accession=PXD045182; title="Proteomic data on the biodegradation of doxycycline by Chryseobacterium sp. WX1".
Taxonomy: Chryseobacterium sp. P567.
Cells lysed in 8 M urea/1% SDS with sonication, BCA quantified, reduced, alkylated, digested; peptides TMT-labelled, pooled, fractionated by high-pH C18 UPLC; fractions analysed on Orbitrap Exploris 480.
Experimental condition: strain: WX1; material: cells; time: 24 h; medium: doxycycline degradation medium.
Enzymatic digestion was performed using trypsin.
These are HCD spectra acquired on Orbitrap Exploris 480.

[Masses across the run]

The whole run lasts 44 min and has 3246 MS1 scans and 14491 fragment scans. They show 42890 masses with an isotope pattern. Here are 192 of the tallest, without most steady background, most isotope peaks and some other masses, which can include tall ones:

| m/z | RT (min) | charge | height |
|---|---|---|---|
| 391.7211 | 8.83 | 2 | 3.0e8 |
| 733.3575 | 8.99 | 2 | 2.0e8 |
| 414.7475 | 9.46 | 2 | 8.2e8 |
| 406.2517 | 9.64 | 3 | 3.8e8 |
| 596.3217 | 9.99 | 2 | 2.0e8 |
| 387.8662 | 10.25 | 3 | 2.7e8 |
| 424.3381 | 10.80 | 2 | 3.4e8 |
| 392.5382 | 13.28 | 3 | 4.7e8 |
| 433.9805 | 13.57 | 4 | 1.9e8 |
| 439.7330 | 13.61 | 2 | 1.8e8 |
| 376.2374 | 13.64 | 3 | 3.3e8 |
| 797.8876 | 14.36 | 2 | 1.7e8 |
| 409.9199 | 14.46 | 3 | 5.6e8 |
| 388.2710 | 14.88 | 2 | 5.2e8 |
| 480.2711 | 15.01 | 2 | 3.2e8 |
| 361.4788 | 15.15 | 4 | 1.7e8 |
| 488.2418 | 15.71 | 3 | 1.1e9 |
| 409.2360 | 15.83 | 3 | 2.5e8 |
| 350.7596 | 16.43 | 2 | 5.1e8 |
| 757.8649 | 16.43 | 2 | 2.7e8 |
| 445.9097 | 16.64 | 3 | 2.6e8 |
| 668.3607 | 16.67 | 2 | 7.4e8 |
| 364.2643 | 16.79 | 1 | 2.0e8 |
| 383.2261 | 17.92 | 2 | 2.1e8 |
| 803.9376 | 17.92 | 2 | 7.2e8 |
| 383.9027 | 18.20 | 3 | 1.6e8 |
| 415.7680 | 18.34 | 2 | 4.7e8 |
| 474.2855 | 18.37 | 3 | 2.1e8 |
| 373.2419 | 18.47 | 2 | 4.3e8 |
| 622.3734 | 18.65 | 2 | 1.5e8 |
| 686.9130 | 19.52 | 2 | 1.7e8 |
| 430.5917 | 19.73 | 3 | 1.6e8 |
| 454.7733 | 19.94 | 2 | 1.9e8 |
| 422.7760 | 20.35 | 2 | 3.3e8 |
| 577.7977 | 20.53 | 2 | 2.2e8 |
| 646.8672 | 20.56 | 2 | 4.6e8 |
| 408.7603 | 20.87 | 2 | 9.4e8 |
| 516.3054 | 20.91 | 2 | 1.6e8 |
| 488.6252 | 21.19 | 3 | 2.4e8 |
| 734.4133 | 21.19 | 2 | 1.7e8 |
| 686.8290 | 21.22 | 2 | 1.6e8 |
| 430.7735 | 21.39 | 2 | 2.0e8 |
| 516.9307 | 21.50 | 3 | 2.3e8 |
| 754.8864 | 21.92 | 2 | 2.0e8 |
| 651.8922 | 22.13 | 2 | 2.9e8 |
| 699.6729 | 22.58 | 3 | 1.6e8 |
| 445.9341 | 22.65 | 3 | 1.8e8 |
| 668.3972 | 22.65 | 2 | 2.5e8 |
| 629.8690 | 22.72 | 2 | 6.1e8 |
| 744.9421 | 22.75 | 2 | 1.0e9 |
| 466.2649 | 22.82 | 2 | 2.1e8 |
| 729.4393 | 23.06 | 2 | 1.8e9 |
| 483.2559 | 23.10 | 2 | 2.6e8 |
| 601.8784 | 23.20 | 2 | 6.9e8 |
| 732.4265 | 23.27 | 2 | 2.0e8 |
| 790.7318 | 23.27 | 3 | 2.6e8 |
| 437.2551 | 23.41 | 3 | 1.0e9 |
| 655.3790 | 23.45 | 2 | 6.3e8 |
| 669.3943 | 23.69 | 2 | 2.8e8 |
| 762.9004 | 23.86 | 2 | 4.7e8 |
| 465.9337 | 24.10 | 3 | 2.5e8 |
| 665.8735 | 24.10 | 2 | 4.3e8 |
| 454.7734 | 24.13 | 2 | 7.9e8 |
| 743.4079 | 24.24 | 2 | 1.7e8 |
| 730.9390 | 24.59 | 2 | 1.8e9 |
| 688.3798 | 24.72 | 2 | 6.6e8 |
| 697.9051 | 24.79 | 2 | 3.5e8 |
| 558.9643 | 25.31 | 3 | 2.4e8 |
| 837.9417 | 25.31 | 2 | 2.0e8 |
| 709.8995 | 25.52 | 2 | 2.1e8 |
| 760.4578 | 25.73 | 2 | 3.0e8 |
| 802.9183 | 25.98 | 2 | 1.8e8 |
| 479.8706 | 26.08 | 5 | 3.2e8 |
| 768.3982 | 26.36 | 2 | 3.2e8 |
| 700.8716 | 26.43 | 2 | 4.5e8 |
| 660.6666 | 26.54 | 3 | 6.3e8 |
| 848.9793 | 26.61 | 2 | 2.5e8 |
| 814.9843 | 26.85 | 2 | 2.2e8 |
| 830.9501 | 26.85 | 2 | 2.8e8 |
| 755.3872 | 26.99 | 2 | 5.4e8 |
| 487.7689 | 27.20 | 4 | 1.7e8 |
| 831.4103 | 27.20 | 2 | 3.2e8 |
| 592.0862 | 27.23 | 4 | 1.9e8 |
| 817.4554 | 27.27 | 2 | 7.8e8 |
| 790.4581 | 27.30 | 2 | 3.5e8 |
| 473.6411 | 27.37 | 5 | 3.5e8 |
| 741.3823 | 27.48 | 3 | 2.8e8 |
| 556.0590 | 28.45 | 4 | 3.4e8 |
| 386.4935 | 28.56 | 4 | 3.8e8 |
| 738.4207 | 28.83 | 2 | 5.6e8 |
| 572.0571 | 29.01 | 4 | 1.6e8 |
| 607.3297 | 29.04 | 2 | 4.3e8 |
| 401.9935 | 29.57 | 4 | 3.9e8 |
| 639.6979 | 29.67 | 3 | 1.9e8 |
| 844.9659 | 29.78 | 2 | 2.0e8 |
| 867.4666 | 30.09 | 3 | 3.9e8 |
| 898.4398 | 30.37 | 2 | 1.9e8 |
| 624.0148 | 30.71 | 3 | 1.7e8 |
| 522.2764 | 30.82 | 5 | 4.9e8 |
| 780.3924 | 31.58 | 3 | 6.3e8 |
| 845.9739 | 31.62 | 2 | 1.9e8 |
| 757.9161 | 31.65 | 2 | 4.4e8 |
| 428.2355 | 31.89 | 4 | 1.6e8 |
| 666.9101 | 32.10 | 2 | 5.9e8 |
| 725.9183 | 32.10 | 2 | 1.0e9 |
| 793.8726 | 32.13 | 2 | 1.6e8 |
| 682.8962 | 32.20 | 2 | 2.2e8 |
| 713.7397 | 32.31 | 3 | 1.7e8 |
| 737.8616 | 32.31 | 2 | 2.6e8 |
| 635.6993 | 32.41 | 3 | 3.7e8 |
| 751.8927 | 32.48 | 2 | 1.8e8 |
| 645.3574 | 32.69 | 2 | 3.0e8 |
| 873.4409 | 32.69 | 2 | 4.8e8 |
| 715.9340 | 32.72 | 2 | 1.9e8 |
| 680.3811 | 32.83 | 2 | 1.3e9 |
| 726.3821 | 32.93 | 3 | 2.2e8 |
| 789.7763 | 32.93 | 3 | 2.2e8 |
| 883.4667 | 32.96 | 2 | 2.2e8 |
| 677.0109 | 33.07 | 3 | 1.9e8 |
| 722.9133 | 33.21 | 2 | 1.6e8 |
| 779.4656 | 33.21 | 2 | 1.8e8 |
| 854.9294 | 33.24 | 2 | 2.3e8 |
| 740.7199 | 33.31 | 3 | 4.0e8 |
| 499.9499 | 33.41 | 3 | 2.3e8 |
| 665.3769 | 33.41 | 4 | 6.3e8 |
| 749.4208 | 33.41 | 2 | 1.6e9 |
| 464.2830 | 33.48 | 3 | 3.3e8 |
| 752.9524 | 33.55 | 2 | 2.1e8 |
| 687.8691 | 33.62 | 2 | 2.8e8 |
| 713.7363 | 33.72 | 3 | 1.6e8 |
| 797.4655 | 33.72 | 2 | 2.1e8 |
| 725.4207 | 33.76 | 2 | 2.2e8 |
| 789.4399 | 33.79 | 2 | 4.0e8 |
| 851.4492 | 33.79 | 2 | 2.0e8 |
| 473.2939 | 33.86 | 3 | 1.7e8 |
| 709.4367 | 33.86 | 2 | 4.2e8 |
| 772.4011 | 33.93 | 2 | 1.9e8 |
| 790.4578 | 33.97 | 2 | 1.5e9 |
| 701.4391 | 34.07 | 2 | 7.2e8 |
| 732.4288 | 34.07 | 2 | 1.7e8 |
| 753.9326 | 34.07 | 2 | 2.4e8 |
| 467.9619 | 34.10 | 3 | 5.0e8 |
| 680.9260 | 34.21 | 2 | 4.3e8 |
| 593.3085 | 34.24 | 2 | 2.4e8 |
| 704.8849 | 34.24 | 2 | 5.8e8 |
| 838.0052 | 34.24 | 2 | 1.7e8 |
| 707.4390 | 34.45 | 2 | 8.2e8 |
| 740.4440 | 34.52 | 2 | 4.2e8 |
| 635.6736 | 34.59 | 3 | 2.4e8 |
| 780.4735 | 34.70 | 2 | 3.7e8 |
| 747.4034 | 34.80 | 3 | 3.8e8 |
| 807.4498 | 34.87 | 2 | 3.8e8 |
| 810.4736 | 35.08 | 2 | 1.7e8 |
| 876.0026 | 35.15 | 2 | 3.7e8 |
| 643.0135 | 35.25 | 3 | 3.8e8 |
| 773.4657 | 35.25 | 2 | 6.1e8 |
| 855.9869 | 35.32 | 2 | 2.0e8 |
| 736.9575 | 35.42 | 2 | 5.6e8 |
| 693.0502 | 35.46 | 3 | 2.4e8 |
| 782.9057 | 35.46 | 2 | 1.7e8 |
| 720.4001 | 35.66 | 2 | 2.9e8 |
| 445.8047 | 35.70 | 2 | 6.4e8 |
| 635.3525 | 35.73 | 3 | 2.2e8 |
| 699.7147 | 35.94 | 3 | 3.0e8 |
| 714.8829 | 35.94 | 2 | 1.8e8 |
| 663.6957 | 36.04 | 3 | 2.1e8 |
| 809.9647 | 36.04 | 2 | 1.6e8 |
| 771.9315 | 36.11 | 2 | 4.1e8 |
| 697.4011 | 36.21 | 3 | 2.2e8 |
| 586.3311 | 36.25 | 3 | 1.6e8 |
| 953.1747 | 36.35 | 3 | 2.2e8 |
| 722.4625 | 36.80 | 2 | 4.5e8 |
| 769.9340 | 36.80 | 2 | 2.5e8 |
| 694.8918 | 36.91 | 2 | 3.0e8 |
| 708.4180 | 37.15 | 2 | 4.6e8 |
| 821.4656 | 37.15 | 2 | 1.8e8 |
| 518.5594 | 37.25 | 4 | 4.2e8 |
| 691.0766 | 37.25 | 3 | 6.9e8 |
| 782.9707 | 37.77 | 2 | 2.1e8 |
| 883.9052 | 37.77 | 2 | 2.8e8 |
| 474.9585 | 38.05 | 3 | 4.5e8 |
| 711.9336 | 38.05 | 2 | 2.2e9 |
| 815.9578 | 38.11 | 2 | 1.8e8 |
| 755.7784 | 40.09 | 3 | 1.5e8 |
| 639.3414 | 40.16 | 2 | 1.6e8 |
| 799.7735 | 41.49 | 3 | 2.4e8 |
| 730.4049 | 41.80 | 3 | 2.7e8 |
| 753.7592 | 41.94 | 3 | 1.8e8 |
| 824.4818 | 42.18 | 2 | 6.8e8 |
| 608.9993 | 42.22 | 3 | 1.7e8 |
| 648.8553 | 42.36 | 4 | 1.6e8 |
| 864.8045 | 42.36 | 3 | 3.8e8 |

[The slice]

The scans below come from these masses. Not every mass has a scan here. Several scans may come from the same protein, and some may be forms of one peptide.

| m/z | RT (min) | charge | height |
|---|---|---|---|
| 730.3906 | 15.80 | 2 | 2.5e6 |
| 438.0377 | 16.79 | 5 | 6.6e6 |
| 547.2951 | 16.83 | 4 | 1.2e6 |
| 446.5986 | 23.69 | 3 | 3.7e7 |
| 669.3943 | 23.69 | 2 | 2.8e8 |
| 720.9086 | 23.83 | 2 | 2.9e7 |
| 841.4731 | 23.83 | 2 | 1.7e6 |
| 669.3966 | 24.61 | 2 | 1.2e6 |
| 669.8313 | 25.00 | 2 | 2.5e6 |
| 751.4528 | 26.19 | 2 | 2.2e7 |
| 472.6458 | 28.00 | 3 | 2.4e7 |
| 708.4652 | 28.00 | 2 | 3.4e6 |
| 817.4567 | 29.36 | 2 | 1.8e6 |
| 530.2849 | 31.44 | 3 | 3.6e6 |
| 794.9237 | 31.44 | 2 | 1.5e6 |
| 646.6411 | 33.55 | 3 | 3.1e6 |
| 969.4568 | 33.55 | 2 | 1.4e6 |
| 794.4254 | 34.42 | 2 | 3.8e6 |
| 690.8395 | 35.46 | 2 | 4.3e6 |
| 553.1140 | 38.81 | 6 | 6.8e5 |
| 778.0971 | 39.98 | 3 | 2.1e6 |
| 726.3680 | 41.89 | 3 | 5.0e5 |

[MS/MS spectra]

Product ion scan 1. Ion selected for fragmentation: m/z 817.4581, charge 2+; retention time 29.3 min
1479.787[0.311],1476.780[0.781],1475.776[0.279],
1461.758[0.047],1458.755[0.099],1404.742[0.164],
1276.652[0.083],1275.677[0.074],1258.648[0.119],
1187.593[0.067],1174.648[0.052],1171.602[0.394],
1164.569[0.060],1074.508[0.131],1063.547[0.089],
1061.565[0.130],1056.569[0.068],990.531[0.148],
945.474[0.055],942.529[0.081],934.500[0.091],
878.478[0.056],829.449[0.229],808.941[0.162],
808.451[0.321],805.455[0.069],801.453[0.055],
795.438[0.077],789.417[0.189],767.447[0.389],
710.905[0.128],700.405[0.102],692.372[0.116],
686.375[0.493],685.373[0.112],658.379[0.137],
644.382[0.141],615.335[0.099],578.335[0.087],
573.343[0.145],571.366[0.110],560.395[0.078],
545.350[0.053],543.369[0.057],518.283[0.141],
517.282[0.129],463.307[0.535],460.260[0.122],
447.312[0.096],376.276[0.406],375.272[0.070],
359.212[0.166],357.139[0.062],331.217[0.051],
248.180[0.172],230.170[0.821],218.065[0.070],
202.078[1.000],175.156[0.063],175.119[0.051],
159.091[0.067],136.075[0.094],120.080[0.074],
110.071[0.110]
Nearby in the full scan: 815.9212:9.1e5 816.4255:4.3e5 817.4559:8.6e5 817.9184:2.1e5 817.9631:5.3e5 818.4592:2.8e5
Call: [TMT6plex]-ETLAGDEELAK[TMT6plex]
P(correct): 0.99
Identified fragments: 230.170: tag ion | 376.276: y1 | 808.451: precursor-H2O^2 | 359.212: b1 | 808.941: precursor-NH3^2 | 990.531: y7 | 573.343: b3 | 644.382: b4 | 1074.508: b8 | 1061.565: y8 | 460.260: b2 | 1258.648: b10 | 447.312: y2 | 560.395: y3 | 1187.593: b9 | 543.369: y3-NH3 | 801.453: y5-NH3 | 945.474: b7 | 545.350: a3 | 1174.648: y9 | 331.217: a1

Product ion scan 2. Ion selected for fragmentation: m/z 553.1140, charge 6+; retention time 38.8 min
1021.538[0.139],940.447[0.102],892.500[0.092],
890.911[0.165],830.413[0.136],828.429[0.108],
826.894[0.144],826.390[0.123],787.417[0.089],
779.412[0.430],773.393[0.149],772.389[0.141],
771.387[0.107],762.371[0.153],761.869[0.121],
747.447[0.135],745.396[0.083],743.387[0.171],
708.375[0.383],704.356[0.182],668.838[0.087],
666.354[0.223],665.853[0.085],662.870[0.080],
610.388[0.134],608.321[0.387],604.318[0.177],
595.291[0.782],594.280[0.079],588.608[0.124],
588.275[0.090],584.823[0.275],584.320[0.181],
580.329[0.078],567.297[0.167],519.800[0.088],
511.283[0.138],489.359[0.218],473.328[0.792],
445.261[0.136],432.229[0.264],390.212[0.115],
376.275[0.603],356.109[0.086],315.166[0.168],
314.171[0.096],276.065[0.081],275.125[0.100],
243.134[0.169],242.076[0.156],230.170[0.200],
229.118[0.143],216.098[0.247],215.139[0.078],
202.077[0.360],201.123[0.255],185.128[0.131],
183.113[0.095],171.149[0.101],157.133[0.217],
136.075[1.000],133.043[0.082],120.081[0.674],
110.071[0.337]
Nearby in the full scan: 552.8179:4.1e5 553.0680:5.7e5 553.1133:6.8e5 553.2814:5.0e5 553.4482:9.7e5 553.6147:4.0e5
Call: [TMT6plex]-DSYIALEVSQVVEEDAEGEHHHHPK[TMT6plex]
P(correct): 0.99
Identified fragments: 136.075: Imm-Y | 473.328: y2 | 595.291: b3 | 376.275: y1 | 779.412: b5 | 708.375: b4 | 110.071: Imm-H | 432.229: b2 | 201.123: int. EV-CO | 216.098: int. SQ | 157.133: int. IA-CO | 230.170: tag ion | 704.356: y10^2 | 604.318: y8^2 | 243.134: int. LE | 315.166: int. VSQ | 567.297: a3 | 890.911: y13^2 | 762.371: y11^2 isotope | 826.894: y12^2 isotope | 229.118: int. EV | 1021.538: b7 | 511.283: y6^2 | 747.447: y4 | 610.388: y3 | 185.128: int. IA | 826.390: y12^2 | 761.869: y11^2 | 940.447: y14^2 | 275.125: int. HH | 314.171: int. ALE | 892.500: b6 | 668.838: y9^2 | 594.280: y13^3 | 215.139: int. LE-CO

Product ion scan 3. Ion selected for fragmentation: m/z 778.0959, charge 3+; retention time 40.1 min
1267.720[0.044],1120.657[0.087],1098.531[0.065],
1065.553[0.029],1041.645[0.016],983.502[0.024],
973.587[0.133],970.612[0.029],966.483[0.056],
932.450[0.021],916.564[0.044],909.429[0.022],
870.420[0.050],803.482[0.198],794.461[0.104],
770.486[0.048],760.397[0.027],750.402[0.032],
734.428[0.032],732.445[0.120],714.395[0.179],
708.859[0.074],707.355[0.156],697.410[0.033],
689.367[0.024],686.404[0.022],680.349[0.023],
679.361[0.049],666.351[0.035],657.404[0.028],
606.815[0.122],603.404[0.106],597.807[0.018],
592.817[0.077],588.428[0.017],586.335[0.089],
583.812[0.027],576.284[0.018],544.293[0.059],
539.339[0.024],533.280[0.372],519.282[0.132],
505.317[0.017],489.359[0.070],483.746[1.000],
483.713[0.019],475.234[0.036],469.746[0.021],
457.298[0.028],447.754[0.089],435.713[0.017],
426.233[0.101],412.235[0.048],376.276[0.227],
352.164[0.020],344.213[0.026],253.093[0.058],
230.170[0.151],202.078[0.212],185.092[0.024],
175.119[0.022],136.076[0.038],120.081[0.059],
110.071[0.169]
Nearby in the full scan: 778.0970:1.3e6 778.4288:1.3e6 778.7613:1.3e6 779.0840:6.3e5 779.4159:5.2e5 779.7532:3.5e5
Call: [TMT6plex]-NIEQHDVFFGIAENLK[TMT6plex]
P(correct): 0.99
Identified fragments: 483.746: b6^2 | 533.280: b7^2 | 376.276: y1 | 803.482: y5 | 714.395: b4 | 110.071: Imm-H | 230.170: tag ion | 973.587: y7 | 606.815: b8^2 | 732.445: y4 | 603.404: y3 | 426.233: b5^2 | 586.335: b3 | 1120.657: y8 | 708.859: b10^2 | 489.359: y2 | 120.081: Imm-F | 253.093: int. HD | 966.483: b6 | 1267.720: y9 | 916.564: y6 | 475.234: b6-NH3^2 | 1065.553: b7 | 457.298: b2 | 344.213: b1 | 680.349: b9^2 | 686.404: a4 | 352.164: int. HDV | 597.807: b8-H2O^2
Probably mixed in: [TMT6plex]-FYSNEIDISELPSAYK[TMT6plex], charge 3, m/z 778.75; its peaks: 539.339: y2 | 697.410: y4 | 794.461: y5 | 870.420: b5 | 983.502: b6 | 1098.531: b7

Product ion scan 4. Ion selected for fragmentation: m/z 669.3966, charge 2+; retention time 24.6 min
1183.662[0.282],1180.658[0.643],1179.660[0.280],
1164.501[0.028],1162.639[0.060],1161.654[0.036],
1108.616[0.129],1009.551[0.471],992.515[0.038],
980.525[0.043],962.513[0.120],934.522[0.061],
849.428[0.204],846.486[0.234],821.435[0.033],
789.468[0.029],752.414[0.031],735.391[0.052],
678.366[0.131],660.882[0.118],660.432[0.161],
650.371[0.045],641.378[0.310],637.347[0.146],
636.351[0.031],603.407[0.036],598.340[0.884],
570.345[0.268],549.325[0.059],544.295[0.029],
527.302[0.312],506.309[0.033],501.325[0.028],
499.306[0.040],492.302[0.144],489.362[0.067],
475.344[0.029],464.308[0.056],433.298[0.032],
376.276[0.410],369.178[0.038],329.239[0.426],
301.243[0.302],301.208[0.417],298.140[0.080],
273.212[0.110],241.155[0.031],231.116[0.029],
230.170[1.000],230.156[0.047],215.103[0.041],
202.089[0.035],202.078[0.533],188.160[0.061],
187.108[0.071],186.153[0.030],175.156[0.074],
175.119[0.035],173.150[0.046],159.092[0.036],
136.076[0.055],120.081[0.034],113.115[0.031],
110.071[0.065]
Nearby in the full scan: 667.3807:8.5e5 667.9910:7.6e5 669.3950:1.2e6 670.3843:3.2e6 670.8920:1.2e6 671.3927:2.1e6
Call: [TMT6plex]-VYGEGNIK[TMT6plex]
P(correct): 0.99
Identified fragments: 230.170: tag ion | 1009.551: y7 | 329.239: b1 | 376.276: y1 | 301.243: a1 | 846.486: y6 | 849.428: b6 | 660.432: y4 | 492.302: b2 | 678.366: b4 | 962.513: b7 | 660.882: precursor-NH3^2 | 489.362: y2 | 934.522: a7 | 549.325: b3 | 464.308: a2 | 136.076: Imm-Y | 735.391: b5 | 650.371: a4 | 992.515: y7-NH3 | 603.407: y3 | 821.435: a6 | 789.468: y5

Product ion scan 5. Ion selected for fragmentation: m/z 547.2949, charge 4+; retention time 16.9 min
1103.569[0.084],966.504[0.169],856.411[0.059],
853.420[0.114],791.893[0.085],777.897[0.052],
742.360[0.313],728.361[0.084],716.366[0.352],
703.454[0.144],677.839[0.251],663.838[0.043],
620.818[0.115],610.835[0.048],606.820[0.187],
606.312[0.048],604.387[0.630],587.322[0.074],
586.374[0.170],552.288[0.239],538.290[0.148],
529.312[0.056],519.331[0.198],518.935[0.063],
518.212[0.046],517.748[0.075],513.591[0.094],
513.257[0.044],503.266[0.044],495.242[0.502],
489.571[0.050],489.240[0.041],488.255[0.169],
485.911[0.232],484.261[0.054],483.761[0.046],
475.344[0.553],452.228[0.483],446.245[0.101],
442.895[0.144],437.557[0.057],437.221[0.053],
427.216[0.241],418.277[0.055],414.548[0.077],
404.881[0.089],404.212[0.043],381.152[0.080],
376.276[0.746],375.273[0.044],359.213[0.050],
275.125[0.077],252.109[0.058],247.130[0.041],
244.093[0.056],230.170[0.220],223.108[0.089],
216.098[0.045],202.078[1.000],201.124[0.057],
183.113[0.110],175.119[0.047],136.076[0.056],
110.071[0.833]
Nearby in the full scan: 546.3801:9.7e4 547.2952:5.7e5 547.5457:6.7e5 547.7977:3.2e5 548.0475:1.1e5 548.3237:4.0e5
Call: [TMT6plex]-EEVEHLHHNEVEVK[TMT6plex]
P(correct): 0.99
Identified fragments: 110.071: Imm-H | 376.276: y1 | 604.387: y3 | 475.344: y2 | 495.242: b10^3 | 452.228: b9^3 | 716.366: b4 | 742.360: b10^2 | 677.839: b9^2 | 427.216: b5^2 | 552.288: b7^2 | 230.170: tag ion | 586.374: y3-H2O | 488.255: b2 | 966.504: b6 | 703.454: y4 | 620.818: b8^2 | 853.420: b5 | 791.893: b11^2 | 1103.569: b7 | 381.152: int. HNE | 275.125: int. HH | 587.322: b3 | 856.411: b12^2 | 252.109: int. HN | 244.093: int. NE | 484.261: b6^2 isotope | 359.213: b1 | 610.835: y8^2 | 483.761: b6^2 | 518.212: int. HHNE | 216.098: int. NE-CO | 247.130: int. HH-CO

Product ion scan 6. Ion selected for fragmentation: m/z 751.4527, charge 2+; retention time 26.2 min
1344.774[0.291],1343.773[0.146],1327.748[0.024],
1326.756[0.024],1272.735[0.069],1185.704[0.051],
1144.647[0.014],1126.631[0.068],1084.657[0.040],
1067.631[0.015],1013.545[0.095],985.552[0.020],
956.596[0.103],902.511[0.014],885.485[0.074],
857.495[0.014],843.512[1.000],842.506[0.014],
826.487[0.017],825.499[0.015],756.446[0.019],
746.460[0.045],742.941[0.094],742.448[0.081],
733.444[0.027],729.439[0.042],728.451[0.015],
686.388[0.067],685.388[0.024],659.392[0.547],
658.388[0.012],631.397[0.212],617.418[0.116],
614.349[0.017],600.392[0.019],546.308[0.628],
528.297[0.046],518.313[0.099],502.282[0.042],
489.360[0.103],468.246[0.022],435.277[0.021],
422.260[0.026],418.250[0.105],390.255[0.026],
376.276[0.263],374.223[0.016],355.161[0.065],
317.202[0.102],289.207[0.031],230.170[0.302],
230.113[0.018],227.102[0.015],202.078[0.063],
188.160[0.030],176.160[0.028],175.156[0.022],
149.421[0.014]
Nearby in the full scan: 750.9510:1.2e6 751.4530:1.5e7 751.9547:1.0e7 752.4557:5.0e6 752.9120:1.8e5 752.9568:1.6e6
Call: [TMT6plex]-STQIPEQIK[TMT6plex]
P(correct): 0.80
Competing matches: [TMT6plex]-STQLPEQIK[TMT6plex] (prob. 0.15)
Identified fragments (first sequence): 843.512: y5 | 546.308: b3 | 659.392: b4 | 230.170: tag ion | 376.276: y1 | 631.397: a4 | 617.418: y3 | 418.250: b2 | 956.596: y6 | 489.360: y2 | 317.202: b1 | 518.313: a3 | 1013.545: b7 | 742.941: precursor-NH3^2 | 742.448: precursor-H2O^2 | 885.485: b6 | 1126.631: b8 | 355.161: int. PEQ | 1185.704: y8 | 528.297: b3-H2O | 746.460: y4 | 729.439: y4-NH3 | 1084.657: y7 | 289.207: a1 | 390.255: a2 | 422.260: y5^2 | 468.246: int. QIPE | 985.552: a7 | 600.392: y3-NH3 | 756.446: b5 | 230.113: int. TQ | 826.487: y5-NH3 | 227.102: int. PE | 1067.631: y7-NH3 | 825.499: y5-H2O | 728.451: y4-H2O | 857.495: a6

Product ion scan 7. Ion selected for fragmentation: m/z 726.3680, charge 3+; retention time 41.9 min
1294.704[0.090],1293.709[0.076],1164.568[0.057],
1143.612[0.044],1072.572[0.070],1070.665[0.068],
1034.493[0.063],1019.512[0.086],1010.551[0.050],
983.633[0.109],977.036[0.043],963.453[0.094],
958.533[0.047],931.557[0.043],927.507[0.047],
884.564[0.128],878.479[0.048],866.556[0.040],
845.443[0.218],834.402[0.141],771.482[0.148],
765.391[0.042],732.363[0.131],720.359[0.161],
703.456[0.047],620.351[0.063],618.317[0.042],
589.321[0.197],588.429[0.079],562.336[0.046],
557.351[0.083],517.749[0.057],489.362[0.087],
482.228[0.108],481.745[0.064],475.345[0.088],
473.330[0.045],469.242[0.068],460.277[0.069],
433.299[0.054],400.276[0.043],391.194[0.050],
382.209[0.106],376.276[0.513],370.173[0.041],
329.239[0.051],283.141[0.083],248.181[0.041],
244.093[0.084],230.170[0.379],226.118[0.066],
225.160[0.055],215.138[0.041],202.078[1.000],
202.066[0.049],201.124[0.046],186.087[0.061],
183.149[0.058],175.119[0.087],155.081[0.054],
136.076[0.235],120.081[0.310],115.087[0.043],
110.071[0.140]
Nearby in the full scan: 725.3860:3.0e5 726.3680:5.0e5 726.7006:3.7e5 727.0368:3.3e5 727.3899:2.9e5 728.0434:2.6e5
Call: [TMT6plex]-MVEMNEAANILNNISER
P(correct): 0.99
Identified fragments: 230.170: tag ion | 845.443: y7 | 589.321: b3 | 720.359: b4 | 834.402: b5 | 732.363: y6 | 963.453: b6 | 175.119: y1 | 1072.572: y9 | 460.277: b2 | 1034.493: b7 | 391.194: y3 | 958.533: y8 | 1143.612: y10 | 618.317: y5

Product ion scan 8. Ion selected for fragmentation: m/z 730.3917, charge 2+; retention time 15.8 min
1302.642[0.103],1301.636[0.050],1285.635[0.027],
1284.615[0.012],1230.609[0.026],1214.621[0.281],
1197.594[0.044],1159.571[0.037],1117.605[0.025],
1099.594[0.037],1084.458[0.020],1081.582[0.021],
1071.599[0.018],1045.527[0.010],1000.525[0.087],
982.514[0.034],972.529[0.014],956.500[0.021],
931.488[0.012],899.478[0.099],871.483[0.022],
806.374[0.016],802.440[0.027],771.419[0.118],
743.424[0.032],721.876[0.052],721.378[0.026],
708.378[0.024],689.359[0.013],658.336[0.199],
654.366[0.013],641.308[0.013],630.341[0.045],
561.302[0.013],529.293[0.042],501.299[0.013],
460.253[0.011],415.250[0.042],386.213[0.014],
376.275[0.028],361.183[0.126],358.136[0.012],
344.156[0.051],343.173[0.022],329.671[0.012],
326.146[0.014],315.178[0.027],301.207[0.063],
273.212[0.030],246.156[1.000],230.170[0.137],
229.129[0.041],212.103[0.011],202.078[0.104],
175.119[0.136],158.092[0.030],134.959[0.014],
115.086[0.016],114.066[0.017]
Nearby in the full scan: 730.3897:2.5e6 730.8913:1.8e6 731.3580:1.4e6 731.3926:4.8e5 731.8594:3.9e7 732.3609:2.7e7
Call: [TMT6plex]-ANNEIQTVN[Deamidated]AR
P(correct): 0.99
Identified fragments: 246.156: y2 | 1214.621: b9 | 658.336: b4 | 230.170: tag ion | 175.119: y1 | 361.183: y3 | 771.419: b5 | 899.478: b6 | 1000.525: b7 | 301.207: b1 | 721.876: precursor-NH3^2 | 344.156: y3-NH3 | 630.341: a4 | 1197.594: b9-NH3 | 529.293: b3 | 415.250: b2 | 229.129: y2-NH3 | 1159.571: y10 | 1099.594: b8 | 982.514: b7-H2O | 743.424: a5 | 158.092: y1-NH3 | 273.212: a1 | 802.440: y7 | 721.378: precursor-H2O^2 | 343.173: y3-H2O | 871.483: a6 | 1081.582: b8-H2O | 1071.599: a8 | 972.529: a7 | 641.308: b4-NH3 | 689.359: y6 | 501.299: a3 | 561.302: y5 | 358.136: int. NNE | 931.488: y8 | 460.253: y4 | 1045.527: y9

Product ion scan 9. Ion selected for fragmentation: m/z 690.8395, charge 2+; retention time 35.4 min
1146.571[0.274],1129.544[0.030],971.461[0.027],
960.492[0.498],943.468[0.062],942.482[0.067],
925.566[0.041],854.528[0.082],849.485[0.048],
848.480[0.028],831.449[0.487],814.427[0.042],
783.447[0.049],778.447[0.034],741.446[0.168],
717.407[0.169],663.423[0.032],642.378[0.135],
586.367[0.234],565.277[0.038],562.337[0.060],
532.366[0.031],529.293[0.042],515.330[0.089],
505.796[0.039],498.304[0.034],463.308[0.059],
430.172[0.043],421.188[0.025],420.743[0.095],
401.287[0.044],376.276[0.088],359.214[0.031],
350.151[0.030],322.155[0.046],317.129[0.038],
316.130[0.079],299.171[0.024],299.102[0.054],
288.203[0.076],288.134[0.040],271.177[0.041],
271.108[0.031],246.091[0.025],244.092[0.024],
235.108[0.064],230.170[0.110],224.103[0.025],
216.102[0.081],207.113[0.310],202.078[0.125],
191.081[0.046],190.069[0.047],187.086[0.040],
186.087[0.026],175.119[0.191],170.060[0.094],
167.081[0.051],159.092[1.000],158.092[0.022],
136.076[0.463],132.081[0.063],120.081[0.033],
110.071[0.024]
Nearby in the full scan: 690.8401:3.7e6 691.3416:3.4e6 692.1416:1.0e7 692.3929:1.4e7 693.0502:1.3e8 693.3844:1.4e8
Call: AYWENMANIIR
P(correct): 0.65
Competing matches: AYWENMANILR (prob. 0.30)
Identified fragments (first sequence): 159.092: Imm-W | 960.492: y8 | 831.449: y7 | 136.076: Imm-Y | 207.113: a2 | 1146.571: y9 | 586.367: y5 | 175.119: y1 | 717.407: y6 | 515.330: y4 | 316.130: int. WE | 288.203: y2 | 942.482: y8-H2O | 235.108: b2 | 943.468: y8-NH3 | 322.155: int. YW-CO | 401.287: y3 | 430.172: int. WEN | 814.427: y7-NH3 | 271.177: y2-NH3 | 288.134: int. WE-CO | 565.277: y9-NH3^2 | 317.129: int. NMA | 498.304: y4-NH3 | 350.151: int. YW | 1129.544: y9-NH3 | 186.087: int. AN | 246.091: int. NM | 421.188: b3 | 299.171: int. ANI | 244.092: int. EN | 158.092: y1-NH3

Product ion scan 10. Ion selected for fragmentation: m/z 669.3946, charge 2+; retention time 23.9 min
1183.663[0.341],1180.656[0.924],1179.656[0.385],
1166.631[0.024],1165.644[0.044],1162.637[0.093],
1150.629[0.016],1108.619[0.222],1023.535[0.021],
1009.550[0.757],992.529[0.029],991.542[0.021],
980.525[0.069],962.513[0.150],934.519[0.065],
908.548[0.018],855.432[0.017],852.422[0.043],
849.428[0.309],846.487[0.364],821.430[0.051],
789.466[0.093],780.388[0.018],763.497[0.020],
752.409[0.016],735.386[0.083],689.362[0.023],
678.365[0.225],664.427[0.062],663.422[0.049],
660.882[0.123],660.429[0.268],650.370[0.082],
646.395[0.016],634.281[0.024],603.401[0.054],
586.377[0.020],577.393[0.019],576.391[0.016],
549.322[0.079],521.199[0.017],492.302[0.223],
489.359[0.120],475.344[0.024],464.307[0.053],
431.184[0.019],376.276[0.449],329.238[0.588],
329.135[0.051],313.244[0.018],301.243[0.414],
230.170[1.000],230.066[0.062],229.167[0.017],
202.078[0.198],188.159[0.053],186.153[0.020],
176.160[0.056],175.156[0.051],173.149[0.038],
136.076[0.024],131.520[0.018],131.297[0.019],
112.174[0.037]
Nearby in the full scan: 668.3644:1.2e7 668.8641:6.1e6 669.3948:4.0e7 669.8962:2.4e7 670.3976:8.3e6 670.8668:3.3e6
The same precursor as scan 4. Shared peaks include scan 4's b7, y1, y2, y3, y4, y5, y6 and y7.
Call: [TMT6plex]-VYGEGNIK[TMT6plex]
P(correct): 0.99
Identified fragments: 230.170: tag ion | 1009.550: y7 | 329.238: b1 | 376.276: y1 | 301.243: a1 | 846.487: y6 | 849.428: b6 | 660.429: y4 | 678.365: b4 | 492.302: b2 | 962.513: b7 | 660.882: precursor-NH3^2 | 489.359: y2 | 789.466: y5 | 735.386: b5 | 650.370: a4 | 549.322: b3 | 934.519: a7 | 603.401: y3 | 464.307: a2 | 821.430: a6 | 992.529: y7-NH3 | 136.076: Imm-Y | 991.542: y7-H2O | 586.377: y3-NH3

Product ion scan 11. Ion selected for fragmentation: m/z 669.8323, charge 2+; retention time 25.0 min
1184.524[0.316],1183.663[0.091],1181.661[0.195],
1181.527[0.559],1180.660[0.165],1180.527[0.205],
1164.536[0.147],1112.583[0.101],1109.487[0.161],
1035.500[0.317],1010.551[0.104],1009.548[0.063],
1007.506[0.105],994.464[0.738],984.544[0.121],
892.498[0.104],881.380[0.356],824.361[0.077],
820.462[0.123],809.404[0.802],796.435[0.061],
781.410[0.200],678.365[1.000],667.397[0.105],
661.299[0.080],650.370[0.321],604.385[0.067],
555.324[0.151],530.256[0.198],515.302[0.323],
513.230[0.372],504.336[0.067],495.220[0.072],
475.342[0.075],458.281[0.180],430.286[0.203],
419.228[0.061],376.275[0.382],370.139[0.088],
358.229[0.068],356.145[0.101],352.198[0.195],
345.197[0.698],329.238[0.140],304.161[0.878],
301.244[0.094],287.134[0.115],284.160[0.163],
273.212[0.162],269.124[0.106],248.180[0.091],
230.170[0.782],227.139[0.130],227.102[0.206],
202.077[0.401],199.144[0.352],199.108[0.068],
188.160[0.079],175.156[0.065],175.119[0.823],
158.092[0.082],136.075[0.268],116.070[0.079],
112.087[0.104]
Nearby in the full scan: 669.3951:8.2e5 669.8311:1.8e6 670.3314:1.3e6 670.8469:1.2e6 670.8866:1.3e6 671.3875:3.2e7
Call: [TMT6plex]-DIGYMPEER
P(correct): 0.99
Identified fragments: 678.365: b4 | 304.161: y2 | 175.119: y1 | 809.404: b5 | 230.170: tag ion | 994.464: y8 | 345.197: b1 | 513.230: y4-NH3 | 881.380: y7 | 515.302: b3 | 650.370: a4 | 1035.500: b7 | 136.075: Imm-Y | 227.102: int. PE | 430.286: a2 | 781.410: a5 | 530.256: y4 | 458.281: b2 | 1164.536: b8 | 287.134: y2-NH3 | 1007.506: a7 | 112.087: Imm-R-NH3 | 356.145: int. PEE | 158.092: y1-NH3 | 661.299: y5 | 824.361: y6 | 199.108: int. PE-CO

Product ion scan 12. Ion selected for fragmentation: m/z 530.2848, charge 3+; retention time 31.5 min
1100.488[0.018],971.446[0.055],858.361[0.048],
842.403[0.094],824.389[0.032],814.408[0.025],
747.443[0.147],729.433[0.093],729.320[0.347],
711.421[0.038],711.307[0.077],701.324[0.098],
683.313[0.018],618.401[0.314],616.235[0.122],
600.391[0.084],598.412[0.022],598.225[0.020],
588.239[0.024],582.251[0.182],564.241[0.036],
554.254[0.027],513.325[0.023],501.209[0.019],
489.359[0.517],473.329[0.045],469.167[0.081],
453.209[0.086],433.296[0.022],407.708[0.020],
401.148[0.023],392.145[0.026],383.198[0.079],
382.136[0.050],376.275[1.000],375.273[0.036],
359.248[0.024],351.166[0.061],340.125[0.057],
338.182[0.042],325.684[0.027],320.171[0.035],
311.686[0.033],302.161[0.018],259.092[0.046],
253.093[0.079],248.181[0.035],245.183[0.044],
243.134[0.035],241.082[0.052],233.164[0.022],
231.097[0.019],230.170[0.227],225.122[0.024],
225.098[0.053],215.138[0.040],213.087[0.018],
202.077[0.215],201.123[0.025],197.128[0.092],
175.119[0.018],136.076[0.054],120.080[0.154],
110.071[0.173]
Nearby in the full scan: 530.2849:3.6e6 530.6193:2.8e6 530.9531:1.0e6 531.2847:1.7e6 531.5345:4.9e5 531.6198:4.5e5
Call: ISHDEFLEELK[TMT6plex]
P(correct): 0.99
Identified fragments: 376.275: y1 | 489.359: y2 | 729.320: b6 | 618.401: y3 | 230.170: tag ion | 582.251: b5 | 110.071: Imm-H | 120.080: Imm-F | 747.443: y4 | 701.324: a6 | 842.403: b7 | 729.433: y4-H2O | 453.209: b4 | 600.391: y3-H2O | 469.167: int. SHDE | 253.093: int. HD | 711.307: b6-H2O | 340.125: int. SHD | 971.446: b8 | 225.098: int. SH | 241.082: int. EE-H2O | 382.136: int. HDE | 259.092: int. EE | 245.183: y2^2 | 338.182: b3 | 215.138: int. LE-CO | 564.241: b5-H2O | 243.134: int. LE | 320.171: b3-H2O | 824.389: b7-H2O | 554.254: a5 | 392.145: int. DEF | 201.123: b2 | 814.408: a7 | 359.248: y1-NH3 | 225.122: int. LE-H2O | 231.097: int. EE-CO | 1100.488: b9

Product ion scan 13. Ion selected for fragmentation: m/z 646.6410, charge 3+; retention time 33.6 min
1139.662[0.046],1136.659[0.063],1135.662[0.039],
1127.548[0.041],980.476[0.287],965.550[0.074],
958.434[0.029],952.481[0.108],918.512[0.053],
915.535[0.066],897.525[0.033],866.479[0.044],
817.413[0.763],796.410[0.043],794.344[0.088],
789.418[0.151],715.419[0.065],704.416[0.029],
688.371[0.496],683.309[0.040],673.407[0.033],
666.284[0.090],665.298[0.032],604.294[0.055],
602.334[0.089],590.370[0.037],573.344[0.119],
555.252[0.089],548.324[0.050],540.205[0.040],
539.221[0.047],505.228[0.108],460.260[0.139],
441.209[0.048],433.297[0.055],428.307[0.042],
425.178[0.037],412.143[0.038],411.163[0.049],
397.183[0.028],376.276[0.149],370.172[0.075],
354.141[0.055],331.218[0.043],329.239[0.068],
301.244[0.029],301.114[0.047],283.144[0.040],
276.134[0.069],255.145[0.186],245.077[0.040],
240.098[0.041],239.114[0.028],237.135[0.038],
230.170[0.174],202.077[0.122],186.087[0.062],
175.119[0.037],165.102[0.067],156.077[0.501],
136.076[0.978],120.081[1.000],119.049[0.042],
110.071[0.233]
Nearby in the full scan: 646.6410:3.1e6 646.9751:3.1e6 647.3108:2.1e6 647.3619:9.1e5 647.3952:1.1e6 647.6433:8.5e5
Call: [TMT6plex]-TELDEYFQQNADVH
P(correct): 0.99
Identified fragments: 120.081: Imm-F | 136.076: Imm-Y | 817.413: b5 | 156.077: y1 | 688.371: b4 | 980.476: b6 | 110.071: Imm-H | 255.145: y2 | 230.170: tag ion | 789.418: a5 | 460.260: b2 | 573.344: b3 | 952.481: a6 | 666.284: y6-NH3 | 555.252: y5 | 794.344: y7-NH3 | 370.172: y3 | 276.134: int. FQ | 186.087: int. NA | 441.209: y4 | 301.114: int. NAD | 331.218: b1 | 1127.548: b7 | 245.077: int. DE | 683.309: y6 | 237.135: y2-H2O | 665.298: y6-H2O | 958.434: y8 | 397.183: y7-H2O^2

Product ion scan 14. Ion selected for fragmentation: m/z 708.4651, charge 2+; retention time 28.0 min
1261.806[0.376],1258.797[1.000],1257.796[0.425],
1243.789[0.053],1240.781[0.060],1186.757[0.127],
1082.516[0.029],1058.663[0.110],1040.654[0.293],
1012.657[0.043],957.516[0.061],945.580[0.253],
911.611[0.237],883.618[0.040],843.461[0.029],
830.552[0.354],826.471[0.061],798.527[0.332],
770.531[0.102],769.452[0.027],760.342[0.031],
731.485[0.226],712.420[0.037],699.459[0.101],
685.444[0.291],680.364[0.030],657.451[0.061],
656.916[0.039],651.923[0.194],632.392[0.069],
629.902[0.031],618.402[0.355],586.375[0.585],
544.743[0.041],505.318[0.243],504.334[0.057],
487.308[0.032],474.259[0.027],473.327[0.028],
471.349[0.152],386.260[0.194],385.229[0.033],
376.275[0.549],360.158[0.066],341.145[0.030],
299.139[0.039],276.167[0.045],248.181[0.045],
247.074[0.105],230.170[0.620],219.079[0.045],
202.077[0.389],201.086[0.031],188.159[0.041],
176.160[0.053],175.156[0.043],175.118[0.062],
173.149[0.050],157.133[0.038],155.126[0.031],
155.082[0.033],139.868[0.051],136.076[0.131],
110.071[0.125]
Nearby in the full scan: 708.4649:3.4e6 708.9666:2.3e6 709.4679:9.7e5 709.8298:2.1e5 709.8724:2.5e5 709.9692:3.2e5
Call: LK[TMT6plex]DVILEK[TMT6plex]
P(correct): 0.99
Identified fragments: 230.170: tag ion | 586.375: b3 | 376.275: y1 | 618.402: y3 | 830.552: y5 | 798.527: b5 | 1040.654: b7 | 685.444: b4 | 945.580: y6 | 505.318: y2 | 911.611: b6 | 731.485: y4 | 651.923: y7^2 | 471.349: b2 | 770.531: a5 | 699.459: precursor-H2O^2 | 657.451: a4 | 1012.657: a7 | 883.618: a6 | 487.308: y2-H2O

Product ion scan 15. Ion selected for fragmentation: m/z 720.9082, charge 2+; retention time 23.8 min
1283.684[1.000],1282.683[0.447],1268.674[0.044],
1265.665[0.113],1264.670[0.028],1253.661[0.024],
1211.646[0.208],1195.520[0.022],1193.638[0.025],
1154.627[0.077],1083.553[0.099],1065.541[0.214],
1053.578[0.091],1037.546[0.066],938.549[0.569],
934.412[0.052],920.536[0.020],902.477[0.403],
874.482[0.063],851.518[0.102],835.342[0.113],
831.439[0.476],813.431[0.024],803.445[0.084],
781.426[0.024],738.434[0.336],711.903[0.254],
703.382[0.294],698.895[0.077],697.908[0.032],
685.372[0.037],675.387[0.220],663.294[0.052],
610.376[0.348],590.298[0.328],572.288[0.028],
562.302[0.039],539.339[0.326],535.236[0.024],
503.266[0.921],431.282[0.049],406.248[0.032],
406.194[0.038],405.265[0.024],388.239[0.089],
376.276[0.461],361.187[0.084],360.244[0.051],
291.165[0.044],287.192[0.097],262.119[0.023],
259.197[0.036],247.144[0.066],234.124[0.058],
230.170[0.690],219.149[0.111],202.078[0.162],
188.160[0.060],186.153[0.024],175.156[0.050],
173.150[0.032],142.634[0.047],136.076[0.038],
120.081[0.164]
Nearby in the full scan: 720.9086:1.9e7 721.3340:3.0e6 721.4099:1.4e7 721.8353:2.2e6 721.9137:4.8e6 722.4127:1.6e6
Call: [TMT6plex]-GTDSIQAYK[TMT6plex]
P(correct): 0.99
Identified fragments: 503.266: b3 | 230.170: tag ion | 938.549: y6 | 831.439: b6 | 376.276: y1 | 902.477: b7 | 610.376: y3 | 738.434: y4 | 590.298: b4 | 539.339: y2 | 703.382: b5 | 711.903: precursor-H2O^2 | 675.387: a5 | 1065.541: b8 | 851.518: y5 | 287.192: b1 | 1053.578: y7 | 388.239: b2 | 803.445: a6 | 1154.627: y8 | 1037.546: a8 | 874.482: a7 | 360.244: a2 | 562.302: a4 | 136.076: Imm-Y | 685.372: b5-H2O | 259.197: a1 | 572.288: b4-H2O | 813.431: b6-H2O | 920.536: y6-H2O

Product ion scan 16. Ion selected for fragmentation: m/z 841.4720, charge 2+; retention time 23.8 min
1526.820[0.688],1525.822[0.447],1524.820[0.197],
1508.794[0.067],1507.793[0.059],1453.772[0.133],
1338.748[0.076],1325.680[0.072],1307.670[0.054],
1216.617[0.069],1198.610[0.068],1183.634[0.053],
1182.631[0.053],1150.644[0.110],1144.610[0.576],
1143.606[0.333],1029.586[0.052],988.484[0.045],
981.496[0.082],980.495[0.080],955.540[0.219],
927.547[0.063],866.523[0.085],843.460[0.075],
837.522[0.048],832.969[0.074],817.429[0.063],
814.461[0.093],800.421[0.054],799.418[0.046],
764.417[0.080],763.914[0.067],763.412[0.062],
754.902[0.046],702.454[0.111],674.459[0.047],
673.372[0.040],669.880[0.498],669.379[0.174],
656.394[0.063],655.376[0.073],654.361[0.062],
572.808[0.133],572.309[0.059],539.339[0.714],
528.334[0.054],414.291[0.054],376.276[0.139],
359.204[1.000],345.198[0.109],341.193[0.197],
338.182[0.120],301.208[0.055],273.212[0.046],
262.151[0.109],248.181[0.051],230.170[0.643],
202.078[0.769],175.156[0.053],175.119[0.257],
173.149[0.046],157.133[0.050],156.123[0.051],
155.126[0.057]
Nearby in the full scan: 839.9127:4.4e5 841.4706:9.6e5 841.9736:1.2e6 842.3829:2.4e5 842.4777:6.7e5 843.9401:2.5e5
Call: [TMT6plex]-DK[TMT6plex]YYDYK[TMT6plex]
P(correct): 0.95
Identified fragments: 539.339: y2 | 230.170: tag ion | 1143.606: b5 | 669.379: y6^2 | 376.276: y1 | 702.454: b2 | 345.198: b1 | 981.496: y5 isotope | 980.495: y5 | 832.969: precursor-NH3^2 | 817.429: y4 | 654.361: y3 | 572.309: b5^2 | 837.522: a3 | 674.459: a2 | 799.418: y4-H2O

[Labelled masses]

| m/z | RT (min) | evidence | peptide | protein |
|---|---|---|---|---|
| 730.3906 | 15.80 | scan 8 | [TMT6plex]-ANNEIQTVN[Deamidated]AR | Type VI secretion system baseplate subunit TssF (A0A411DIB3) |
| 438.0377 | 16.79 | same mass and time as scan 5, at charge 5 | [TMT6plex]-EEVEHLHHNEVEVK[TMT6plex] | Trigger factor (A0A411DK03) |
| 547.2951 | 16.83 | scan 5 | [TMT6plex]-EEVEHLHHNEVEVK[TMT6plex] | Trigger factor (A0A411DK03) |
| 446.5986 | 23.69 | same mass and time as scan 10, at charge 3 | [TMT6plex]-VYGEGNIK[TMT6plex] | Trigger factor (A0A411DK03) |
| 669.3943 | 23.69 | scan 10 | [TMT6plex]-VYGEGNIK[TMT6plex] | Trigger factor (A0A411DK03) |
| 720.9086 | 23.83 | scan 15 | [TMT6plex]-GTDSIQAYK[TMT6plex] | Type VI secretion system baseplate subunit TssF (A0A411DIB3) |
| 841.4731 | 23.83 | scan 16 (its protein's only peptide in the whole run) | [TMT6plex]-DK[TMT6plex]YYDYK[TMT6plex] | Outer membrane protein beta-barrel domain-containing protein (A0AAD0YWY6) (rests on one peptide) |
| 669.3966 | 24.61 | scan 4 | [TMT6plex]-VYGEGNIK[TMT6plex] | Trigger factor (A0A411DK03) |
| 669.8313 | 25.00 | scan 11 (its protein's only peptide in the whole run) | [TMT6plex]-DIGYMPEER | ABC transporter ATP-binding protein (A0A411DJI4) (rests on one peptide) |
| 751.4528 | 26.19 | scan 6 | [TMT6plex]-STQIPEQIK[TMT6plex] (I or L uncertain) | mutS |
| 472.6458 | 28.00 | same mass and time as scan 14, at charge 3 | LK[TMT6plex]DVILEK[TMT6plex] | Trigger factor (A0A411DK03) |
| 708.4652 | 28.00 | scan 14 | LK[TMT6plex]DVILEK[TMT6plex] | Trigger factor (A0A411DK03) |
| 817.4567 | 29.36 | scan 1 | [TMT6plex]-ETLAGDEELAK[TMT6plex] | Trigger factor (A0A411DK03) |
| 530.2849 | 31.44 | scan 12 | ISHDEFLEELK[TMT6plex] | Trigger factor (A0A411DK03) |
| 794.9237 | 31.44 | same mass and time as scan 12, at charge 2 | ISHDEFLEELK[TMT6plex] | Trigger factor (A0A411DK03) |
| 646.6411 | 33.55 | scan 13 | [TMT6plex]-TELDEYFQQNADVH | Trigger factor (A0A411DK03) |
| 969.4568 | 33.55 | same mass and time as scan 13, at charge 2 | [TMT6plex]-TELDEYFQQNADVH | Trigger factor (A0A411DK03) |
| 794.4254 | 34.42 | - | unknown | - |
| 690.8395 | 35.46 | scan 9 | AYWENMANIIR (I or L uncertain) | Type VI secretion system baseplate subunit TssF (A0A411DIB3) |
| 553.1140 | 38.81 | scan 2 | [TMT6plex]-DSYIALEVSQVVEEDAEGEHHHHPK[TMT6plex] | Trigger factor (A0A411DK03) |
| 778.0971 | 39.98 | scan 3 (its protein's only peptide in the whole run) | [TMT6plex]-NIEQHDVFFGIAENLK[TMT6plex] | DUF1543 domain-containing protein (A0A0N0IYL0) (rests on one peptide) |
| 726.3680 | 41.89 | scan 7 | [TMT6plex]-MVEMNEAANILNNISER | mutS |

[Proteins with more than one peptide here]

- Scans 1, 2, 4, 5, 10, 12, 13 and 14: 7 peptides of Trigger factor (EU348_05580, A0A411DK03, Chryseobacterium indologenes). These scans cover residues 161-185, 214-224, 231-244, 264-271, 282-295, 418-425 and 433-443 of its 444 residues.
- Scans 6 and 7: 2 peptides of DNA mismatch repair protein MutS (mutS, A0A411DS10, Chryseobacterium indologenes). These scans cover residues 178-186 and 669-685 of its 863 residues.
- Scans 8, 9 and 15: 3 peptides of Type VI secretion system baseplate subunit TssF (EU348_02690, A0A411DIB3, Chryseobacterium indologenes). These scans cover residues 51-61, 517-525 and 590-600 of its 627 residues.